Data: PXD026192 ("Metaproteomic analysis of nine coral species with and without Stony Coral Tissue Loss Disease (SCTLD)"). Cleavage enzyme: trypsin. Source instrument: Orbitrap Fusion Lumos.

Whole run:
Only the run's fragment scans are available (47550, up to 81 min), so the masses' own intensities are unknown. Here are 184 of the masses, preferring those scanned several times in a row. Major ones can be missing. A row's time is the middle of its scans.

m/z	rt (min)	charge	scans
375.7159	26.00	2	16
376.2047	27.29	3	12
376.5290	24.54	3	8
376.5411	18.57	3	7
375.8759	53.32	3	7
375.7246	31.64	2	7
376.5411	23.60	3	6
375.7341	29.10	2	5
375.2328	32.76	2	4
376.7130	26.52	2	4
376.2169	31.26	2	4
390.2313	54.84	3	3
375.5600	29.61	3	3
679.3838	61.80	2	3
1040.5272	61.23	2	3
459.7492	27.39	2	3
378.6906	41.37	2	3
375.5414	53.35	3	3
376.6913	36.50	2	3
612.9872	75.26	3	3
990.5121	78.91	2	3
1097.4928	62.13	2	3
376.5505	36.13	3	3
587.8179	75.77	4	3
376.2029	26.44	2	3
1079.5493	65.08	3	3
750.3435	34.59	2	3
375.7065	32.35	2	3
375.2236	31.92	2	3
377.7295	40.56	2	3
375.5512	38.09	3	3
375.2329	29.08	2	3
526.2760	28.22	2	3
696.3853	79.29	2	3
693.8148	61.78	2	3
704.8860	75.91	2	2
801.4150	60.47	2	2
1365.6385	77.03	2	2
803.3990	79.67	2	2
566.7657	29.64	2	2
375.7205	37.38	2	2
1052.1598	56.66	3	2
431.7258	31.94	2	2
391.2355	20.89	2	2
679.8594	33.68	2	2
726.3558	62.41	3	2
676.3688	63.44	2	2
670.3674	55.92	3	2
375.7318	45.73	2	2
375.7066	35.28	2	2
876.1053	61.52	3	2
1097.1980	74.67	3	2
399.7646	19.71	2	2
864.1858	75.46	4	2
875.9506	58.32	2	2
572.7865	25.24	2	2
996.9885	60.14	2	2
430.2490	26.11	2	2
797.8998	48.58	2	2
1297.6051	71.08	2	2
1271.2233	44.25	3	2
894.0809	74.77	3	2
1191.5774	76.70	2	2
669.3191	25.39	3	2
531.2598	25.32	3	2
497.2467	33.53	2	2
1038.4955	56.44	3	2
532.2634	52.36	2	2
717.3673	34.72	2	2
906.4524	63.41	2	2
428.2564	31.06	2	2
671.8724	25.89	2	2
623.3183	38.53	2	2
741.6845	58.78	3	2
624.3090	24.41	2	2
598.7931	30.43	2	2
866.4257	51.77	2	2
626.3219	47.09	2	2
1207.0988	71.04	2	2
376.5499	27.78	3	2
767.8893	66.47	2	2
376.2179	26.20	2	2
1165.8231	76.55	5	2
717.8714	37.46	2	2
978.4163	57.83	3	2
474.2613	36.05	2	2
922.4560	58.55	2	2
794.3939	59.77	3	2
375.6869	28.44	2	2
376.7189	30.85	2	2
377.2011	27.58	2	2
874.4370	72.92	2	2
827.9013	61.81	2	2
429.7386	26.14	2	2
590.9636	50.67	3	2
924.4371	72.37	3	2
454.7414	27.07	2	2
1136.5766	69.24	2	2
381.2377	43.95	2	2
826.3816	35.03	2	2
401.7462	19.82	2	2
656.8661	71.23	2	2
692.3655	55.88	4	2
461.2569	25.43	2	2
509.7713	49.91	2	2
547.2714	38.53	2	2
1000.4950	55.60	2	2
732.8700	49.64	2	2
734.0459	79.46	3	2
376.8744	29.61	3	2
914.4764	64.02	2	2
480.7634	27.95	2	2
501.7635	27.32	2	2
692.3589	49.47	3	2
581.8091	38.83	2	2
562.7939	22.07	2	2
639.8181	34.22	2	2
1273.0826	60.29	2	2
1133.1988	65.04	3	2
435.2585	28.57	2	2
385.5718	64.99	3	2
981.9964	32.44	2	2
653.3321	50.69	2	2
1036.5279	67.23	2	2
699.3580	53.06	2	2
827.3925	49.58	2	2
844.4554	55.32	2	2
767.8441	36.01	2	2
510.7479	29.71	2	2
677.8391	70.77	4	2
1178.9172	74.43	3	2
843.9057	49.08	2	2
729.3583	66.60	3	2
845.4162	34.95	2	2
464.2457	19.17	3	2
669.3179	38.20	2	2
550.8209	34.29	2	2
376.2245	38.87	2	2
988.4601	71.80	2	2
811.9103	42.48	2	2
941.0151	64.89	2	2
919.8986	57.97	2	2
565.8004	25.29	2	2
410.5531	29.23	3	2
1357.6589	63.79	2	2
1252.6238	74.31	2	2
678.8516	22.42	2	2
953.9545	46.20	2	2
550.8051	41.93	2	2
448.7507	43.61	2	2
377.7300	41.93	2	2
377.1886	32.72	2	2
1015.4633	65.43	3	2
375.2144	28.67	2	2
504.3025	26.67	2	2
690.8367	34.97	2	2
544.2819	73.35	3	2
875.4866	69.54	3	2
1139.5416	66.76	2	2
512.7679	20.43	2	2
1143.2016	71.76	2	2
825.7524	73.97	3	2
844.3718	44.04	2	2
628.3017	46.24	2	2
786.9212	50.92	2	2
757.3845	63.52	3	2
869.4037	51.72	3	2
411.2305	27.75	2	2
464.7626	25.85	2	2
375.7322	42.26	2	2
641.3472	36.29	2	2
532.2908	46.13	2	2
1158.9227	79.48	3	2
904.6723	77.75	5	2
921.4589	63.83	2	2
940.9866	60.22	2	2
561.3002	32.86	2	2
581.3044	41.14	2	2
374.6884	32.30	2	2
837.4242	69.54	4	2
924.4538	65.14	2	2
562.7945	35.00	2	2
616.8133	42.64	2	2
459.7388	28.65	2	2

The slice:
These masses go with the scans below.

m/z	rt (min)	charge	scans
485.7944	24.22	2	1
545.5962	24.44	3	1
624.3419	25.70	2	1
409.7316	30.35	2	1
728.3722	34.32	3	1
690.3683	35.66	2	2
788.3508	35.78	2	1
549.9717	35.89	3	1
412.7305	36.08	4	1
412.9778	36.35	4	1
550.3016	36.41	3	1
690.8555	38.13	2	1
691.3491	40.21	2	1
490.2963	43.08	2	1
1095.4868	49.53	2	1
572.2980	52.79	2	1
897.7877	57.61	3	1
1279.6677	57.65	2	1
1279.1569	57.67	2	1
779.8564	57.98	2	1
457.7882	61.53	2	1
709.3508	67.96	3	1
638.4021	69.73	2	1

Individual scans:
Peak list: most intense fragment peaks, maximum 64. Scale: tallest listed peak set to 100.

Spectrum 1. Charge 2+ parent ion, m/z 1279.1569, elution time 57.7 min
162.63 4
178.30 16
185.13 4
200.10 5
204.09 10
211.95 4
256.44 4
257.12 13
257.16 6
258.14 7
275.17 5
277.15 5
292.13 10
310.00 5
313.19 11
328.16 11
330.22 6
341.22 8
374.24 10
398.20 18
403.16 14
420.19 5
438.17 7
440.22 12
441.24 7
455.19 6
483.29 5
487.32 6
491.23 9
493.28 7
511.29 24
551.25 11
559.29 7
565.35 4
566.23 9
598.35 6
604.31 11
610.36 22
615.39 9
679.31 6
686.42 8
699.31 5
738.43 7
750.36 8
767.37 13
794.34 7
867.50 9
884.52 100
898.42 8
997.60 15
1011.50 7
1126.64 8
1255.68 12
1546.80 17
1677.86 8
Matches:
  IAQQYFLM[Oxidation]YQEEIPTAQLVQK (99%)
Fragment ions: b2+ (185.13), internal AQ (200.10), internal QQ (257.12), y2-H2O+ (257.16), y2-NH3+ (258.14), y2+ (275.17), internal QY (292.13), b3+ (313.19), internal AQQ (328.16), internal QLV (341.22), y3+ (374.24), internal PTAQ (398.20), internal QQY (420.19), b4+ (441.24), y4+ (487.32), internal AQQY (491.23), internal PTAQL (511.29), y5-NH3+ (598.35), b5+ (604.31), internal PTAQLV (610.36), y5+ (615.39), y6+ (686.42), y8-NH3+ (867.50), y8+ (884.52), y9+ (997.60), b8+ (1011.50), y10+ (1126.64), y11+ (1255.68), y13+ (1546.80)

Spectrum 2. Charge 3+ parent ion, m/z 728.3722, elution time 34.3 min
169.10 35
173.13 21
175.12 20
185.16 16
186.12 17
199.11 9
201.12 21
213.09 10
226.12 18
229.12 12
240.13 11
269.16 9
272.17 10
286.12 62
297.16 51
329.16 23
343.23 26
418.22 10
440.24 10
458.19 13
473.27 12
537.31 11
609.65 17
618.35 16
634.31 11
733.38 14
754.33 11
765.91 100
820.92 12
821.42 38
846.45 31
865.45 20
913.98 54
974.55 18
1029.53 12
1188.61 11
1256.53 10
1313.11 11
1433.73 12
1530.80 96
Matches:
  MGPAPAQPGTSN[Deamidated]VKIN[Deamidated]SSTPVK (90%)
Fragment ions: internal PA (169.10), internal TP (199.11), internal IN[Deamidated]-CO (201.12), internal QP (226.12), internal IN[Deamidated] (229.12), internal APA (240.13), b3+ (286.12), internal PAQ (297.16), y3+ (343.23), y10++ (537.31), y6+ (618.35), y7+ (733.38), y15++ (765.91), y16-H2O++ (820.92), y16-NH3++ (821.42), y8+ (846.45), y17++ (865.45), y18++ (913.98), y9+ (974.55), y15+ (1530.80)

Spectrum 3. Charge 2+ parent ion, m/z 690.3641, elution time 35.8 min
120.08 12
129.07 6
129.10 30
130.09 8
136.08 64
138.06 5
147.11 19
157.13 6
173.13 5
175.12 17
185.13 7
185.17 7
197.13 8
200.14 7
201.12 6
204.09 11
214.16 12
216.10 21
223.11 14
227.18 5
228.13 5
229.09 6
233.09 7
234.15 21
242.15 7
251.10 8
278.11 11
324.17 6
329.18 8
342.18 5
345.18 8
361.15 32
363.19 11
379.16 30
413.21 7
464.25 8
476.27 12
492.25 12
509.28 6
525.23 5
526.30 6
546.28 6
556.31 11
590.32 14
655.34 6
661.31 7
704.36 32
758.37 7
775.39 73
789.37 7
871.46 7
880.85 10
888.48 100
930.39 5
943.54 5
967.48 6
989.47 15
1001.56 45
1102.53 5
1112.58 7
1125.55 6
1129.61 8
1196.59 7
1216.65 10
Matches:
  YSQILANNLESK (99%)
Fragment ions: y1-H2O+ (129.10), y1-NH3+ (130.09), Y immonium (136.08), y1+ (147.11), internal LA-CO (157.13), internal LA (185.13), internal NL-CO (200.14), internal QI-CO (214.16), internal SQ (216.10), a2+ (223.11), internal IL (227.18), internal NL (228.13), internal NN (229.09), b2-H2O+ (233.09), y2+ (234.15), internal QI (242.15), b2+ (251.10), internal SQI (329.18), internal NNL (342.18), y3-H2O+ (345.18), b3-H2O+ (361.15), y3+ (363.19), b3+ (379.16), internal LANN (413.21), a4+ (464.25), y4+ (476.27), b4+ (492.25), y10-H2O++ (556.31), y6+ (704.36), y7-NH3+ (758.37), y7+ (775.39), y8-NH3+ (871.46), y8+ (888.48), y9+ (1001.56), y11+ (1216.65)

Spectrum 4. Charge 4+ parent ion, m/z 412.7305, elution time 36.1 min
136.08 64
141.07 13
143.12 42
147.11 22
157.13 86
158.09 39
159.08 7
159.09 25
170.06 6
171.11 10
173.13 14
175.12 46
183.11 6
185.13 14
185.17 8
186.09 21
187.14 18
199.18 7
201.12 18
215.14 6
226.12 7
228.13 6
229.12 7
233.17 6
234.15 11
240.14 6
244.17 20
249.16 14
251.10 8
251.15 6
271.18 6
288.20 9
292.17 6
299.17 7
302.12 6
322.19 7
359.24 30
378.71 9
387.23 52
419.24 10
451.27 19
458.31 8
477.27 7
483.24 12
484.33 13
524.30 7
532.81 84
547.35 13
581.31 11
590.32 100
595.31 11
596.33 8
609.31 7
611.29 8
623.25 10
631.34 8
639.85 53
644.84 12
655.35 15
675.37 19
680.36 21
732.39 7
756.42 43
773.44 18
Matches:
  AINAVDYKPTRPFR (99%)
Fragment ions: Y immonium (136.08), internal AV-CO (143.12), a2+ (157.13), y1-NH3+ (158.09), internal AV (171.11), y1+ (175.12), b2+ (185.13), internal NA (186.09), internal IN (228.13), a3+ (271.18), internal YK (292.17), b3+ (299.17), y2+ (322.19), y6-NH3++ (378.71), y6++ (387.23), y3+ (419.24), y7++ (451.27), y8-NH3++ (524.30), y8++ (532.81), y9-H2O++ (581.31), y9++ (590.32), y10-NH3++ (631.34), y10++ (639.85), b12-NH3++ (655.35), y11++ (675.37), y12++ (732.39), y6-NH3+ (756.42), y6+ (773.44)

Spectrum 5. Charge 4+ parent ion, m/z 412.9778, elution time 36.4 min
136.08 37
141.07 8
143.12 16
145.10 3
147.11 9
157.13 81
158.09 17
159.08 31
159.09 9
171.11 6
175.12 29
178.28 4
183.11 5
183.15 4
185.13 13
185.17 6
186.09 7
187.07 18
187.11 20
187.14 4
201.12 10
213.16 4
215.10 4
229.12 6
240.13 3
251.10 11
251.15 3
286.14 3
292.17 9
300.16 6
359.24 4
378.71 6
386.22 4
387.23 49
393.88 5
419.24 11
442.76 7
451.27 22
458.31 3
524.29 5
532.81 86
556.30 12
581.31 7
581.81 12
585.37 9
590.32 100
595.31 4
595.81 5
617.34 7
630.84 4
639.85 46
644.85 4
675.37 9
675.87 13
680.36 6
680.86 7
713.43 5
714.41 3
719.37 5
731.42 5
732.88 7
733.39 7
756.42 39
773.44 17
Against scan 4, the neutral mass is about 0.99 Da heavier. Shared peaks include scan 4's y3+, y6+, y6++, y7++, y8++, y9++, y10++ and y11++. Shifted by that mass, divided by the ion's charge: scan 4's b3+ to 300.16, y12++ to 732.88.
Matches:
  AIN[Deamidated]AVDYKPTRPFR (98%)
Fragment ions: Y immonium (136.08), internal AV-CO (143.12), a2+ (157.13), y1-NH3+ (158.09), internal N[Deamidated]A-CO (159.08), internal AV (171.11), y1+ (175.12), b2+ (185.13), internal N[Deamidated]A (187.07), internal VD-CO (187.11), internal IN[Deamidated]-CO (201.12), internal VD (215.10), internal IN[Deamidated] (229.12), internal YK (292.17), b3+ (300.16), y6-NH3++ (378.71), y6++ (387.23), y9+++ (393.88), y3+ (419.24), y7-NH3++ (442.76), y7++ (451.27), y8-NH3++ (524.29), y8++ (532.81), y9-H2O++ (581.31), y9-NH3++ (581.81), y9++ (590.32), y10++ (639.85), y11++ (675.37), y11++ isotope (675.87), y12++ (732.88), y12++ isotope (733.39), y6-NH3+ (756.42), y6+ (773.44)

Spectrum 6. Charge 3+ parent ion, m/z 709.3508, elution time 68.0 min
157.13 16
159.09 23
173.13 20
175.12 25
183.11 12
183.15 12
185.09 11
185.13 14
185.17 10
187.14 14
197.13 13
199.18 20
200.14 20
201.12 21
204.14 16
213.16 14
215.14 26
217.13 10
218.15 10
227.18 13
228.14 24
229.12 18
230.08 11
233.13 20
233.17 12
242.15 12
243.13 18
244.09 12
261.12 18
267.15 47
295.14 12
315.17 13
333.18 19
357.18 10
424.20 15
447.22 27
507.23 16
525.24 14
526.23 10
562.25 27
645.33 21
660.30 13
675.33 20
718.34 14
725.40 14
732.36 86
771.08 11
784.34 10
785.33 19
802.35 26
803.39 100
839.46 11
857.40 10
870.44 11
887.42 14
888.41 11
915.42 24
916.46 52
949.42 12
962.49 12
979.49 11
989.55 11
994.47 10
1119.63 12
Matches:
  FFPYYTYNILAGIDNEGK as its M+1 isotope (98%)
Fragment ions: y2+ (204.14), internal LAG (242.15), a2+ (267.15), b2+ (295.14), y3-H2O+ (315.17), y3+ (333.18), y4+ (447.22), internal PYYT (525.24), y5+ (562.25), y12-NH3++ (645.33), y6+ (675.33), b5+ (718.34), y7+ (732.36), internal PYYTYN (802.35), y8+ (803.39), y9+ (916.46)

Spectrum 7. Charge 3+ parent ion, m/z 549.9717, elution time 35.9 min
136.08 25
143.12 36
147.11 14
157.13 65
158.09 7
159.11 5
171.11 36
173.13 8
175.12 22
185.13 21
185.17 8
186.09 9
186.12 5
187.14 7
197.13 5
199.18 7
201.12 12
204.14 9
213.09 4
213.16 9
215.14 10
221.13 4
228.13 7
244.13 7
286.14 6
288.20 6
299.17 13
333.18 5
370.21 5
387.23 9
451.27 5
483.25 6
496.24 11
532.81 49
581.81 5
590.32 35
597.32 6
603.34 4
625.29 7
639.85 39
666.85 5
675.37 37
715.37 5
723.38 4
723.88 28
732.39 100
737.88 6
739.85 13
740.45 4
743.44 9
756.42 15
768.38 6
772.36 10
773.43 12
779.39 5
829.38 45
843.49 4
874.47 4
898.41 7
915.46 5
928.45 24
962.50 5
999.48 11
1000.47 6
The same neutral mass as scan 4, in a different charge state and at about the same time. Shared peaks include that scan's y1+, y6++, y7++, y8++, y9++, y10++, y11++ and y12++.
Matches:
  AINAVDYKPTRPFR (99%)
Fragment ions: Y immonium (136.08), internal AV-CO (143.12), a2+ (157.13), y1-NH3+ (158.09), internal AV (171.11), y1+ (175.12), b2+ (185.13), internal NA (186.09), internal IN (228.13), internal AVD (286.14), b3+ (299.17), b4+ (370.21), y6++ (387.23), y7++ (451.27), y8++ (532.81), y9-NH3++ (581.81), y9++ (590.32), y10++ (639.85), y11++ (675.37), y12-H2O++ (723.38), y12-NH3++ (723.88), y12++ (732.39), y6-NH3+ (756.42)

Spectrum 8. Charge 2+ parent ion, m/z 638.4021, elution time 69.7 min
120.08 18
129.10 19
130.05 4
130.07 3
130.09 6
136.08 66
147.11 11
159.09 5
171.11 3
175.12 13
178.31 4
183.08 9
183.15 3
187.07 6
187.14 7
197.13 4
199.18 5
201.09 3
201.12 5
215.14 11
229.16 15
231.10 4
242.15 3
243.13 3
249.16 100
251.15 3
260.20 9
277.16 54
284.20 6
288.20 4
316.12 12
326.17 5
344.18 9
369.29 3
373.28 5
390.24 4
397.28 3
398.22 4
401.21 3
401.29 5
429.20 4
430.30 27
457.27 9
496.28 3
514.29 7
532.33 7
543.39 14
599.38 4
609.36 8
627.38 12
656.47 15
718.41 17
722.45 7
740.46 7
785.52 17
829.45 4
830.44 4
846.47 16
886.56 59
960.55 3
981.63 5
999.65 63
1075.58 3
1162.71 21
Matches:
  IYLTELIGLLK (99%)
Fragment ions: y1-H2O+ (129.10), y1-NH3+ (130.09), Y immonium (136.08), y1+ (147.11), internal IG (171.11), internal LT-CO (187.14), internal LT-H2O (197.13), internal LT (215.14), internal TE (231.10), internal EL (243.13), a2+ (249.16), y2+ (260.20), b2+ (277.16), internal LIG (284.20), internal LTE-H2O (326.17), internal LTE (344.18), y3+ (373.28), b3+ (390.24), internal LIGL (397.28), y4+ (430.30), internal LTEL (457.27), y5+ (543.39), y6+ (656.47), y7+ (785.52), y8+ (886.56), y9-H2O+ (981.63), y9+ (999.65), y10+ (1162.71)

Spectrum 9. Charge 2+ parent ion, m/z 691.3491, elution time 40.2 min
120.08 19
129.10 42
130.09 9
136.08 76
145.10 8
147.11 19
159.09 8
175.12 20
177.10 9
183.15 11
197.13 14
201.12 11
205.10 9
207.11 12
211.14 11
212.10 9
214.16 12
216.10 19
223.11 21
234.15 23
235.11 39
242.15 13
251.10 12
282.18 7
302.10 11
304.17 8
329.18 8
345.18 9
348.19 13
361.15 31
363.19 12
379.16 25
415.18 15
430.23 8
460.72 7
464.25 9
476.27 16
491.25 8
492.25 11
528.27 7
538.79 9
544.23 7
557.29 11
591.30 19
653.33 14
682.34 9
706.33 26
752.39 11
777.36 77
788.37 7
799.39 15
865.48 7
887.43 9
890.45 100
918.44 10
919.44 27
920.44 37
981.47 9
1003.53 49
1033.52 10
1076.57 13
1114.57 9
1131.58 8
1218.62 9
Compared with scan 3, this peptide measures about 1.97 Da heavier. Recurring here: scan 3's b2+, b3+, b4+, y1+, y2+, y3+ and y4+. Moved by the same mass: scan 3's y6+ to 706.33, y7+ to 777.36, y8+ to 890.45, y9+ to 1003.53, y11+ to 1218.62.
Matches:
  YSQILAN[Deamidated]N[Deamidated]LESK (99%)
Fragment ions: y1-H2O+ (129.10), y1-NH3+ (130.09), Y immonium (136.08), y1+ (147.11), internal QI-CO (214.16), internal SQ (216.10), a2+ (223.11), y2+ (234.15), internal QI (242.15), b2+ (251.10), internal AN[Deamidated]N[Deamidated] (302.10), internal SQI (329.18), y3-H2O+ (345.18), b3-H2O+ (361.15), y3+ (363.19), b3+ (379.16), internal LAN[Deamidated]N[Deamidated] (415.18), a4+ (464.25), y4+ (476.27), b4+ (492.25), y10-H2O++ (557.29), y5+ (591.30), precursor-H2O++ (682.34), y6+ (706.33), y7+ (777.36), y8+ (890.45), y9+ (1003.53), y10-NH3+ (1114.57), y11+ (1218.62)

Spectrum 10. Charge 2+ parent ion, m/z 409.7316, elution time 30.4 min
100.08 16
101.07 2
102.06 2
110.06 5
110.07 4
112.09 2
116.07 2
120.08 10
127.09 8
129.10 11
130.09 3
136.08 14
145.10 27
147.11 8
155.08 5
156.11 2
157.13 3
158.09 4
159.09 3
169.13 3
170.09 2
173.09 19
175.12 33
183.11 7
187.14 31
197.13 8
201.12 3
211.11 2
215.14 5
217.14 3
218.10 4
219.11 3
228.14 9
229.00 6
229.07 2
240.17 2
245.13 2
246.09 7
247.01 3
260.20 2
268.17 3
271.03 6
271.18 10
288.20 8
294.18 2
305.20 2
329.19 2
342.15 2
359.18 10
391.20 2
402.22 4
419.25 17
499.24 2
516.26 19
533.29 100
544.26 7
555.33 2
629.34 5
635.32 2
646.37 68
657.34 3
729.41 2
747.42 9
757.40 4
Matches:
  ATINMLR (98%)
Fragment ions: R-NH3 immonium (112.09), a2+ (145.10), b2-H2O+ (155.08), y1-NH3+ (158.09), b2+ (173.09), y1+ (175.12), internal TI-CO (187.14), internal TI-H2O (197.13), internal TI (215.14), internal ML-CO (217.14), internal NM-CO (218.10), internal IN (228.14), internal ML (245.13), internal NM (246.09), b3-H2O+ (268.17), y2-NH3+ (271.18), y2+ (288.20), internal TIN (329.19), internal INM (359.18), y3-NH3+ (402.22), y3+ (419.25), y4-NH3+ (516.26), y4+ (533.29), y5-NH3+ (629.34), y5+ (646.37), y6-H2O+ (729.41), y6+ (747.42)

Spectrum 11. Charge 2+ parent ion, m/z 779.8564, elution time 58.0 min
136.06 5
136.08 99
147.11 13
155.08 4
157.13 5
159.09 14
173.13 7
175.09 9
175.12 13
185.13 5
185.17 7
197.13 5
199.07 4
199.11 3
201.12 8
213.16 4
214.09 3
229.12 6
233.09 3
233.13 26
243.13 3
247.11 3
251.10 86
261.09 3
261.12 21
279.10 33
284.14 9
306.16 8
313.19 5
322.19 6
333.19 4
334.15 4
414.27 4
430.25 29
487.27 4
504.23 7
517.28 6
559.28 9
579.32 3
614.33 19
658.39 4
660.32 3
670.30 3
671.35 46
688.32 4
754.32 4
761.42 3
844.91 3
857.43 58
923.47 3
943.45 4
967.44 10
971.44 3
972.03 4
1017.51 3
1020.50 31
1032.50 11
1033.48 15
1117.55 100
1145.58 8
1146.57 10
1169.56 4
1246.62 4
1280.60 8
Matches:
  DYYPYWGPSPWK (99%)
Fragment ions: Y immonium (136.08), y1+ (147.11), internal GP (155.08), W immonium (159.09), internal YP-CO (233.13), a2+ (251.10), internal YP (261.12), b2+ (279.10), internal PW (284.14), y2+ (333.19), y3+ (430.25), internal PYWG (504.23), y4+ (517.28), y9++ (559.28), y5+ (614.33), y6+ (671.35), y7+ (857.43), y8+ (1020.50), y9+ (1117.55)

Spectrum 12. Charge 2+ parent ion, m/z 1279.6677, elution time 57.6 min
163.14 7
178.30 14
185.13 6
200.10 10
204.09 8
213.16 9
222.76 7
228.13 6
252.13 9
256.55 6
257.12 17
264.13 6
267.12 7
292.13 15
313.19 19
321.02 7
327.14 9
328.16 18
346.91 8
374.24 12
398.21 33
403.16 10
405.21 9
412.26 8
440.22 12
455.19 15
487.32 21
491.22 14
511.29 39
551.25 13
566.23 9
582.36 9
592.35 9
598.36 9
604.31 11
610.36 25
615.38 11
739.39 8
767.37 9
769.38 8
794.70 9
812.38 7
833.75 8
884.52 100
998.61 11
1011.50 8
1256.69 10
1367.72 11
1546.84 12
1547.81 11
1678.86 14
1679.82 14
Matches:
  IAQQYFLM[Oxidation]YQEEIPTAQLVQK as its M+1 isotope (90%)
Fragment ions: b2+ (185.13), b3+ (313.19), internal AQQ (328.16), y3+ (374.24), internal PTAQ (398.21), internal AQLV (412.26), y4+ (487.32), internal AQQY (491.22), internal PTAQL (511.29), y5-NH3+ (598.36), b5+ (604.31), internal PTAQLV (610.36), y5+ (615.38), y8+ (884.52), b8+ (1011.50)

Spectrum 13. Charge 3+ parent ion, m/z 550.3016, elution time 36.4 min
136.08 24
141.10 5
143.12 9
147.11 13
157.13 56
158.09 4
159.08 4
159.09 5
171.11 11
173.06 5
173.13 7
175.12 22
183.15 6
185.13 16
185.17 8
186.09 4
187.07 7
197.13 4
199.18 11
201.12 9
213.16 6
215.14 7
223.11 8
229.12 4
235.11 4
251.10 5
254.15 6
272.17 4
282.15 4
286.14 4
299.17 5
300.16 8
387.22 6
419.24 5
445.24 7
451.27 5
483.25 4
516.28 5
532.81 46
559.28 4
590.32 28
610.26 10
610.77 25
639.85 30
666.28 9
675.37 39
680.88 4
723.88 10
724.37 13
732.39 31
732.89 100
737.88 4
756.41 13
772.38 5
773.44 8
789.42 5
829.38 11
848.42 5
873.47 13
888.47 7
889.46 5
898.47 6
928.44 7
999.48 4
Same neutral mass as scan 5, at another charge and at about the same time. Shared peaks include that scan's y6+, y6++, y7++, y8++, y9++, y10++, y11++ and y12++.
Matches:
  AIN[Deamidated]AVDYKPTRPFR (95%)
Fragment ions: Y immonium (136.08), internal AV-CO (143.12), a2+ (157.13), y1-NH3+ (158.09), internal N[Deamidated]A-CO (159.08), internal AV (171.11), y1+ (175.12), b2+ (185.13), internal N[Deamidated]A (187.07), internal IN[Deamidated]-CO (201.12), internal IN[Deamidated] (229.12), b3-H2O+ (282.15), internal N[Deamidated]AV (286.14), b3+ (300.16), y6++ (387.22), y3+ (419.24), y7++ (451.27), y8++ (532.81), y9++ (590.32), y10++ (639.85), y11++ (675.37), y12-H2O++ (723.88), y12-NH3++ (724.37), y12++ (732.89), y6-NH3+ (756.41), y6+ (773.44), y13++ (789.42)

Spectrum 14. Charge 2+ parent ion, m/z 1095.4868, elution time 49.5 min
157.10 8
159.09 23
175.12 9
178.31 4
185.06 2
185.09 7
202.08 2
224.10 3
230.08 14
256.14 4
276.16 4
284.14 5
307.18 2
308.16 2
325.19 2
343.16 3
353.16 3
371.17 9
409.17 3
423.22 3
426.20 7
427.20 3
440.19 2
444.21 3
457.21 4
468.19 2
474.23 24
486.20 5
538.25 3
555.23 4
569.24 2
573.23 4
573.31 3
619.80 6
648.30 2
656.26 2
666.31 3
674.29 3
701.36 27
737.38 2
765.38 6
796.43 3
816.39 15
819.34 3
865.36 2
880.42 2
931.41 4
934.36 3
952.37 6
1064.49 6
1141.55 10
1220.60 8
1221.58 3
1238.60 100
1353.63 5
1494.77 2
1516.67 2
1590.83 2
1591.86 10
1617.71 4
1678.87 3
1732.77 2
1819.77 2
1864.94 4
Matches:
  SPWSN[Deamidated]TYDPPLDDGAVPSDR (99%)
Fragment ions: a2+ (157.10), W immonium (159.09), y1+ (175.12), b2+ (185.09), internal PW-CO (256.14), internal PW (284.14), internal GAVP (325.19), internal DGAV (343.16), b3-H2O+ (353.16), b3+ (371.17), internal DPPL (423.22), b4-H2O+ (440.19), y4-NH3+ (457.21), y4+ (474.23), internal PWSN[Deamidated] (486.20), internal PPLDD (538.25), b5-H2O+ (555.23), b5+ (573.23), y12++ (619.80), b6-H2O+ (656.26), b6+ (674.29), y7+ (701.36), y8+ (816.39), b7-H2O+ (819.34), y9+ (931.41), b8-H2O+ (934.36), b8+ (952.37), y11+ (1141.55), y12-H2O+ (1220.60), y12-NH3+ (1221.58), y12+ (1238.60), y13+ (1353.63), y16+ (1732.77)

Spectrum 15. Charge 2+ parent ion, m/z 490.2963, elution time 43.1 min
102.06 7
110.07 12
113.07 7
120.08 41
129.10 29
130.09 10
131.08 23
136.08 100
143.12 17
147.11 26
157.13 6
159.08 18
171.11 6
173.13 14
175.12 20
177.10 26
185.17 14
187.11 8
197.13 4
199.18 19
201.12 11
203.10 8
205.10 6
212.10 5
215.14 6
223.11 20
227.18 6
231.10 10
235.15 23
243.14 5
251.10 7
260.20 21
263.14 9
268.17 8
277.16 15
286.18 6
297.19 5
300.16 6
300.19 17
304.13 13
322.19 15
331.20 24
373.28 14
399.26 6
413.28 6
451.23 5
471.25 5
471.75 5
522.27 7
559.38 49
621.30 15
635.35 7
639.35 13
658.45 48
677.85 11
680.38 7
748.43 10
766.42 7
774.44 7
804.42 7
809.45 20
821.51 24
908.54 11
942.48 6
Matches: no reliable match

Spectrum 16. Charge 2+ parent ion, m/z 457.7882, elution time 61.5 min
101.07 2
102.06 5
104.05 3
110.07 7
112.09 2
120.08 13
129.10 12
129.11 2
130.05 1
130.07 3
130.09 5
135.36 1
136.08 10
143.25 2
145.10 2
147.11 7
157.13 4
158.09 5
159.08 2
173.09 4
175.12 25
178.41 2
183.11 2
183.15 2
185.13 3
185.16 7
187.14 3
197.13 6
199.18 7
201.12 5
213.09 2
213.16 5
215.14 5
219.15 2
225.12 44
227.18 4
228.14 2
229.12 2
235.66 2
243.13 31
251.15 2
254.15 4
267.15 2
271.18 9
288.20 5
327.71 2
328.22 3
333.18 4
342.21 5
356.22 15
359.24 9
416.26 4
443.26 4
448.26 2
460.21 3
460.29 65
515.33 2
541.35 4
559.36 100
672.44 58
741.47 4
Matches:
  [Acetyl]-SILVTAIR (50%)
  [Acetyl]-SLIVTAIR (50%)
The sequence fits with Ile and with Leu.
Fragment ions (top candidate): a1+ (102.06), R-NH3 immonium (112.09), b1+ (130.05), internal TA-CO (145.10), internal AI-CO (157.13), y1-NH3+ (158.09), internal TA (173.09), y1+ (175.12), internal VT-H2O (183.11), internal AI (185.13), internal LV-CO (185.16), internal IL-CO (199.18), internal VT (201.12), internal LV (213.16), a2+ (215.14), b2-H2O+ (225.12), internal IL (227.18), b2+ (243.13), y2-NH3+ (271.18), y2+ (288.20), a3+ (328.22), y3-NH3+ (342.21), b3+ (356.22), y3+ (359.24), y4-NH3+ (443.26), y4+ (460.29), y5-H2O+ (541.35), y5+ (559.36), y6+ (672.44)

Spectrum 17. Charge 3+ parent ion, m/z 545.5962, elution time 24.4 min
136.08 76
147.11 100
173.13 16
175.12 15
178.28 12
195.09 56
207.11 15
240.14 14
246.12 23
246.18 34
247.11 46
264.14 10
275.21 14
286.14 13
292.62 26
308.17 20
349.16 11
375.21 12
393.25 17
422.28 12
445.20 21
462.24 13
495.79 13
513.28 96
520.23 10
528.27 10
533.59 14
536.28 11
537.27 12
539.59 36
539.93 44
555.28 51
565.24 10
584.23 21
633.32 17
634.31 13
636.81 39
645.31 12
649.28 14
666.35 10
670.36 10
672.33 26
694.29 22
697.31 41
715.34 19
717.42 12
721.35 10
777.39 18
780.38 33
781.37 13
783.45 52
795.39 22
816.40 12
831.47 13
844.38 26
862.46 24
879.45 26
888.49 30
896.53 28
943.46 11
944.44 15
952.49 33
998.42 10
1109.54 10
Matches:
  QYAYGEKEDEFKK (99%)
Fragment ions: Y immonium (136.08), y1+ (147.11), a2+ (264.14), y2+ (275.21), y3+ (422.28), y7++ (462.24), precursor-H2O+++ (539.59), precursor-NH3+++ (539.93), y9++ (555.28), b5-H2O+ (565.24), y10++ (636.81), y5+ (666.35), y11++ (672.33), b6-H2O+ (694.29), y6-H2O+ (777.39), y6+ (795.39), y9+ (1109.54)

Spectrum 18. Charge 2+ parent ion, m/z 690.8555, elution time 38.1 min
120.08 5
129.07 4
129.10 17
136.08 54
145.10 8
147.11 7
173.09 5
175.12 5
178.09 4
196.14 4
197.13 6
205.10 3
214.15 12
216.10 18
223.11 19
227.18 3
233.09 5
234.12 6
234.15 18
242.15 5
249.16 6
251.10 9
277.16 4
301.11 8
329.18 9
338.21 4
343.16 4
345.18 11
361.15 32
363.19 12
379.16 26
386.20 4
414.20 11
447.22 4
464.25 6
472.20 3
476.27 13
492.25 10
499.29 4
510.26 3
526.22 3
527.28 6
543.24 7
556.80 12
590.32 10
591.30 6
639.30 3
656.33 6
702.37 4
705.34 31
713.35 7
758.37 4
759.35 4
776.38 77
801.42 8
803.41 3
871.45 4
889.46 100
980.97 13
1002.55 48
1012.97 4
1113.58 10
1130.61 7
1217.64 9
Compared with scan 9, this peptide measures about 0.99 Da lighter. Shared peaks include scan 9's b2+, b3+, b4+, y1+, y2+, y3+, y4+ and y5+. Moved by the same mass: that scan's y6+ to 705.34, y7+ to 776.38, y8+ to 889.46, y9+ to 1002.55, y11+ to 1217.64.
Matches:
  YSQILANN[Deamidated]LESK (55%)
  YSQILAN[Deamidated]NLESK (45%)
The site of the modification is ambiguous.
Fragment ions (top candidate): y1-H2O+ (129.10), Y immonium (136.08), y1+ (147.11), internal QI-CO (214.15), internal SQ (216.10), a2+ (223.11), internal IL (227.18), b2-H2O+ (233.09), y2+ (234.15), internal QI (242.15), b2+ (251.10), internal ANN[Deamidated] (301.11), internal SQI (329.18), internal NN[Deamidated]L (343.16), y3-H2O+ (345.18), b3-H2O+ (361.15), y3+ (363.19), b3+ (379.16), internal LANN[Deamidated] (414.20), a4+ (464.25), internal NN[Deamidated]LE (472.20), y4+ (476.27), b4+ (492.25), y10-H2O++ (556.80), y5+ (591.30), y6+ (705.34), y7-H2O+ (758.37), y7-NH3+ (759.35), y7+ (776.38), y8-H2O+ (871.45), y8+ (889.46), y9+ (1002.55), y10-NH3+ (1113.58), y10+ (1130.61), y11+ (1217.64)

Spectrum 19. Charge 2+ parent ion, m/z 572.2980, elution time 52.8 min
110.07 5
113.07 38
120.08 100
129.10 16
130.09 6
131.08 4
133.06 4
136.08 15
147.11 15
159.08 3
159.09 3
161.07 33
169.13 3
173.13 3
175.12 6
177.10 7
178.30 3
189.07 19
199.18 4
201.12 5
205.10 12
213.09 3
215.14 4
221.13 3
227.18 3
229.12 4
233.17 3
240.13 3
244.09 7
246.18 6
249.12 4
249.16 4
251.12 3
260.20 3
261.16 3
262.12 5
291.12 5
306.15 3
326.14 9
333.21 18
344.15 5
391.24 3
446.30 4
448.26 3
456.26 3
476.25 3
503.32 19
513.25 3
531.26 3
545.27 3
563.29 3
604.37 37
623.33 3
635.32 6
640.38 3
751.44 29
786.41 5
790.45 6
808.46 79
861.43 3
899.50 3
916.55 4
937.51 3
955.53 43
Matches:
  GMFGFTGLSVK (99%)
Fragment ions: F immonium (120.08), y1-H2O+ (129.10), y1-NH3+ (130.09), internal TG-CO (131.08), y1+ (147.11), internal TG (159.08), a2+ (161.07), internal LS-CO (173.13), internal FG-CO (177.10), b2+ (189.07), internal LS (201.12), internal FG (205.10), internal FT-CO (221.13), y2+ (246.18), internal FT (249.12), internal GFT (306.15), y3+ (333.21), y4+ (446.30), y5+ (503.32), y6+ (604.37), y7+ (751.44), y8-H2O+ (790.45), y8+ (808.46), y9+ (955.53)

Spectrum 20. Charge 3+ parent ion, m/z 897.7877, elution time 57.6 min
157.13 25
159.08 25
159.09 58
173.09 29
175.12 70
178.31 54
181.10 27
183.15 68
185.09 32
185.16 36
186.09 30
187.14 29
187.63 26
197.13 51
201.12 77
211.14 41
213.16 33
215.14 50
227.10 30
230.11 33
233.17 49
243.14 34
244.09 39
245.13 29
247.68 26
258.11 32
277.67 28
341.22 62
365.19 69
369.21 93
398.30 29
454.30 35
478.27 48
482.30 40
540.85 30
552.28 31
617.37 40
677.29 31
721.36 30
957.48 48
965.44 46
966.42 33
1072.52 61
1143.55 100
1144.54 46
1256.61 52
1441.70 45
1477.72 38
Matches:
  LPTGLYFGASAATGQLADNHDIMSIK (90%)
Fragment ions: a2+ (183.15), b2+ (211.14), internal ASA (230.11), a4+ (341.22), b4+ (369.21), a5+ (454.30), y4+ (478.27), b5+ (482.30), y13++ (721.36), y8+ (957.48), y9+ (1072.52), y10+ (1143.55), y11+ (1256.61), y13+ (1441.70)

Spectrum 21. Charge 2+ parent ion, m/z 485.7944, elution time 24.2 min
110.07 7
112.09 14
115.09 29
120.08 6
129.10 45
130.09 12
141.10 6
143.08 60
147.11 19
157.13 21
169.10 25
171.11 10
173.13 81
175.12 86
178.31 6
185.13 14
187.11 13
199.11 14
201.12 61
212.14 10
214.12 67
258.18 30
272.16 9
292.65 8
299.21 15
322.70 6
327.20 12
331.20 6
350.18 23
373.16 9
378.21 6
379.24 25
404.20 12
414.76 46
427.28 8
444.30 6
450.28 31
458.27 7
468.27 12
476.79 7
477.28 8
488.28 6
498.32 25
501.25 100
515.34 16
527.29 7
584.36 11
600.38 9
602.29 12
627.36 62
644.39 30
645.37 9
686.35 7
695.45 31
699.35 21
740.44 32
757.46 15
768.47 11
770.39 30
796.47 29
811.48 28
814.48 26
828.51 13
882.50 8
Matches:
  AAAIEALRR (95%)
Fragment ions: R-NH3 immonium (112.09), a2+ (115.09), b2+ (143.08), internal AI-CO (157.13), y1+ (175.12), internal AI (185.13), b3+ (214.12), y4++ (258.18), a4+ (299.21), y5++ (322.70), b4+ (327.20), y6++ (379.24), y7++ (414.76), y3-NH3+ (427.28), y3+ (444.30), y8++ (450.28), precursor-H2O++ (476.79), precursor-NH3++ (477.28), y4-NH3+ (498.32), y4+ (515.34), b6+ (527.29), y5-NH3+ (627.36), y5+ (644.39), y6-NH3+ (740.44), y6+ (757.46), a8+ (768.47), b8+ (796.47), y7-NH3+ (811.48), y7+ (828.51)

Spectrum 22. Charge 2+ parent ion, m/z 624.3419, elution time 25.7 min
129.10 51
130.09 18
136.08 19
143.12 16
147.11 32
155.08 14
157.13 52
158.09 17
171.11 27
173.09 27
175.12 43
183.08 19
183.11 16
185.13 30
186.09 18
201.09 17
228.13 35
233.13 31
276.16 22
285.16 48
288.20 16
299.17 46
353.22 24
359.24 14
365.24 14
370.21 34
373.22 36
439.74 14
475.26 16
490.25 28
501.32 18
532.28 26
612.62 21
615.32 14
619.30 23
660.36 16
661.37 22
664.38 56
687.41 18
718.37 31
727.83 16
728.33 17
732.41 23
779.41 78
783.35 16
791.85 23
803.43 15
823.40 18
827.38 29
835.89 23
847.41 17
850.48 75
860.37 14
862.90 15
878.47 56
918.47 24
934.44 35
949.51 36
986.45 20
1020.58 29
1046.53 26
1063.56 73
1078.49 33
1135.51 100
Against scan 4, the neutral mass is about 400.22 Da lighter. Recurring here: scan 4's b2+, b3+ and y1+. Moved by the same mass, divided by the ion's charge: that scan's y6+ to 373.22 (y3+ here), y10++ to 439.74 (y7++ here), y11++ to 475.26 (y8++ here), y12++ to 532.28 (y9++ here).
Matches:
  AINAVDYKPTR (99%)
Fragment ions: Y immonium (136.08), a2+ (157.13), y1-NH3+ (158.09), y1+ (175.12), b2+ (185.13), internal NAV (285.16), b3+ (299.17), b4+ (370.21), y3+ (373.22), y7++ (439.74), y8++ (475.26), y4+ (501.32), y9++ (532.28), y5+ (664.38), y6+ (779.41), y7+ (878.47), y8+ (949.51), y9-NH3+ (1046.53), y9+ (1063.56)

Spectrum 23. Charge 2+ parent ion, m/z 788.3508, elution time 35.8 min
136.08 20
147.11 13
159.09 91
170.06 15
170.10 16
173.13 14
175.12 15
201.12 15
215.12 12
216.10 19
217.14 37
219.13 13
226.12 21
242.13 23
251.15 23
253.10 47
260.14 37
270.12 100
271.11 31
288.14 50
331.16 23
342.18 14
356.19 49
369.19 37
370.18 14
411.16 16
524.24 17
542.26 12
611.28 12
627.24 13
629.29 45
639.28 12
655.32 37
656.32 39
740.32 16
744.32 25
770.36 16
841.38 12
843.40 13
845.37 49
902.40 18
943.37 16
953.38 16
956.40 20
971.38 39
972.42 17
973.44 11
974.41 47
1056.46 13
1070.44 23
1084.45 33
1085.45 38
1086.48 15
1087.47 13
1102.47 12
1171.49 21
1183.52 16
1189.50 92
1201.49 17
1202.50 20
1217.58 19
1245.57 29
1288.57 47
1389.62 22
Matches:
  WTVSQETDSGEHLS (99%)
Fragment ions: W immonium (159.09), y2-H2O+ (201.12), internal SQ (216.10), y2+ (219.13), internal HL (251.15), a2+ (260.14), b2-H2O+ (270.12), b2+ (288.14), y3+ (356.19), b3-H2O+ (369.19), internal SGEH (411.16), y5-H2O+ (524.24), y5+ (542.26), y6-H2O+ (611.28), y6+ (629.29), y7+ (744.32), y8+ (845.37), y9-H2O+ (956.40), y9+ (974.41), y10-H2O+ (1084.45), y10-NH3+ (1085.45), y10+ (1102.47), y11-H2O+ (1171.49), y11+ (1189.50), b11-H2O+ (1202.50), y12+ (1288.57), y13+ (1389.62)

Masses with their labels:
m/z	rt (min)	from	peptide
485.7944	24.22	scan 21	AAAIEALRR
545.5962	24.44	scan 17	QYAYGEKEDEFKK
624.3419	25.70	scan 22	AINAVDYKPTR
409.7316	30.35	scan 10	ATINMLR
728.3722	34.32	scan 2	MGPAPAQPGTSN[Deamidated]VKIN[Deamidated]SSTPVK
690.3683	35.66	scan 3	YSQILANNLESK
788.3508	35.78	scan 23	WTVSQETDSGEHLS
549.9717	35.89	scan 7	AINAVDYKPTRPFR
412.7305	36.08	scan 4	AINAVDYKPTRPFR
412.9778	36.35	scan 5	AIN[Deamidated]AVDYKPTRPFR
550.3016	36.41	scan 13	AIN[Deamidated]AVDYKPTRPFR
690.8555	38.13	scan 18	YSQILANN[Deamidated]LESK (site uncertain)
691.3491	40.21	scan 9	YSQILAN[Deamidated]N[Deamidated]LESK
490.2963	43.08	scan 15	no label
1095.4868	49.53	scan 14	SPWSN[Deamidated]TYDPPLDDGAVPSDR
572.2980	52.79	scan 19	GMFGFTGLSVK
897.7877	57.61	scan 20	LPTGLYFGASAATGQLADNHDIMSIK
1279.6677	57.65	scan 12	IAQQYFLM[Oxidation]YQEEIPTAQLVQK as its M+1 isotope
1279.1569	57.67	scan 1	IAQQYFLM[Oxidation]YQEEIPTAQLVQK
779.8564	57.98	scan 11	DYYPYWGPSPWK
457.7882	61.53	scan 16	[Acetyl]-SILVTAIR (I or L uncertain)
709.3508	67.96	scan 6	FFPYYTYNILAGIDNEGK as its M+1 isotope
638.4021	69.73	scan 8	IYLTELIGLLK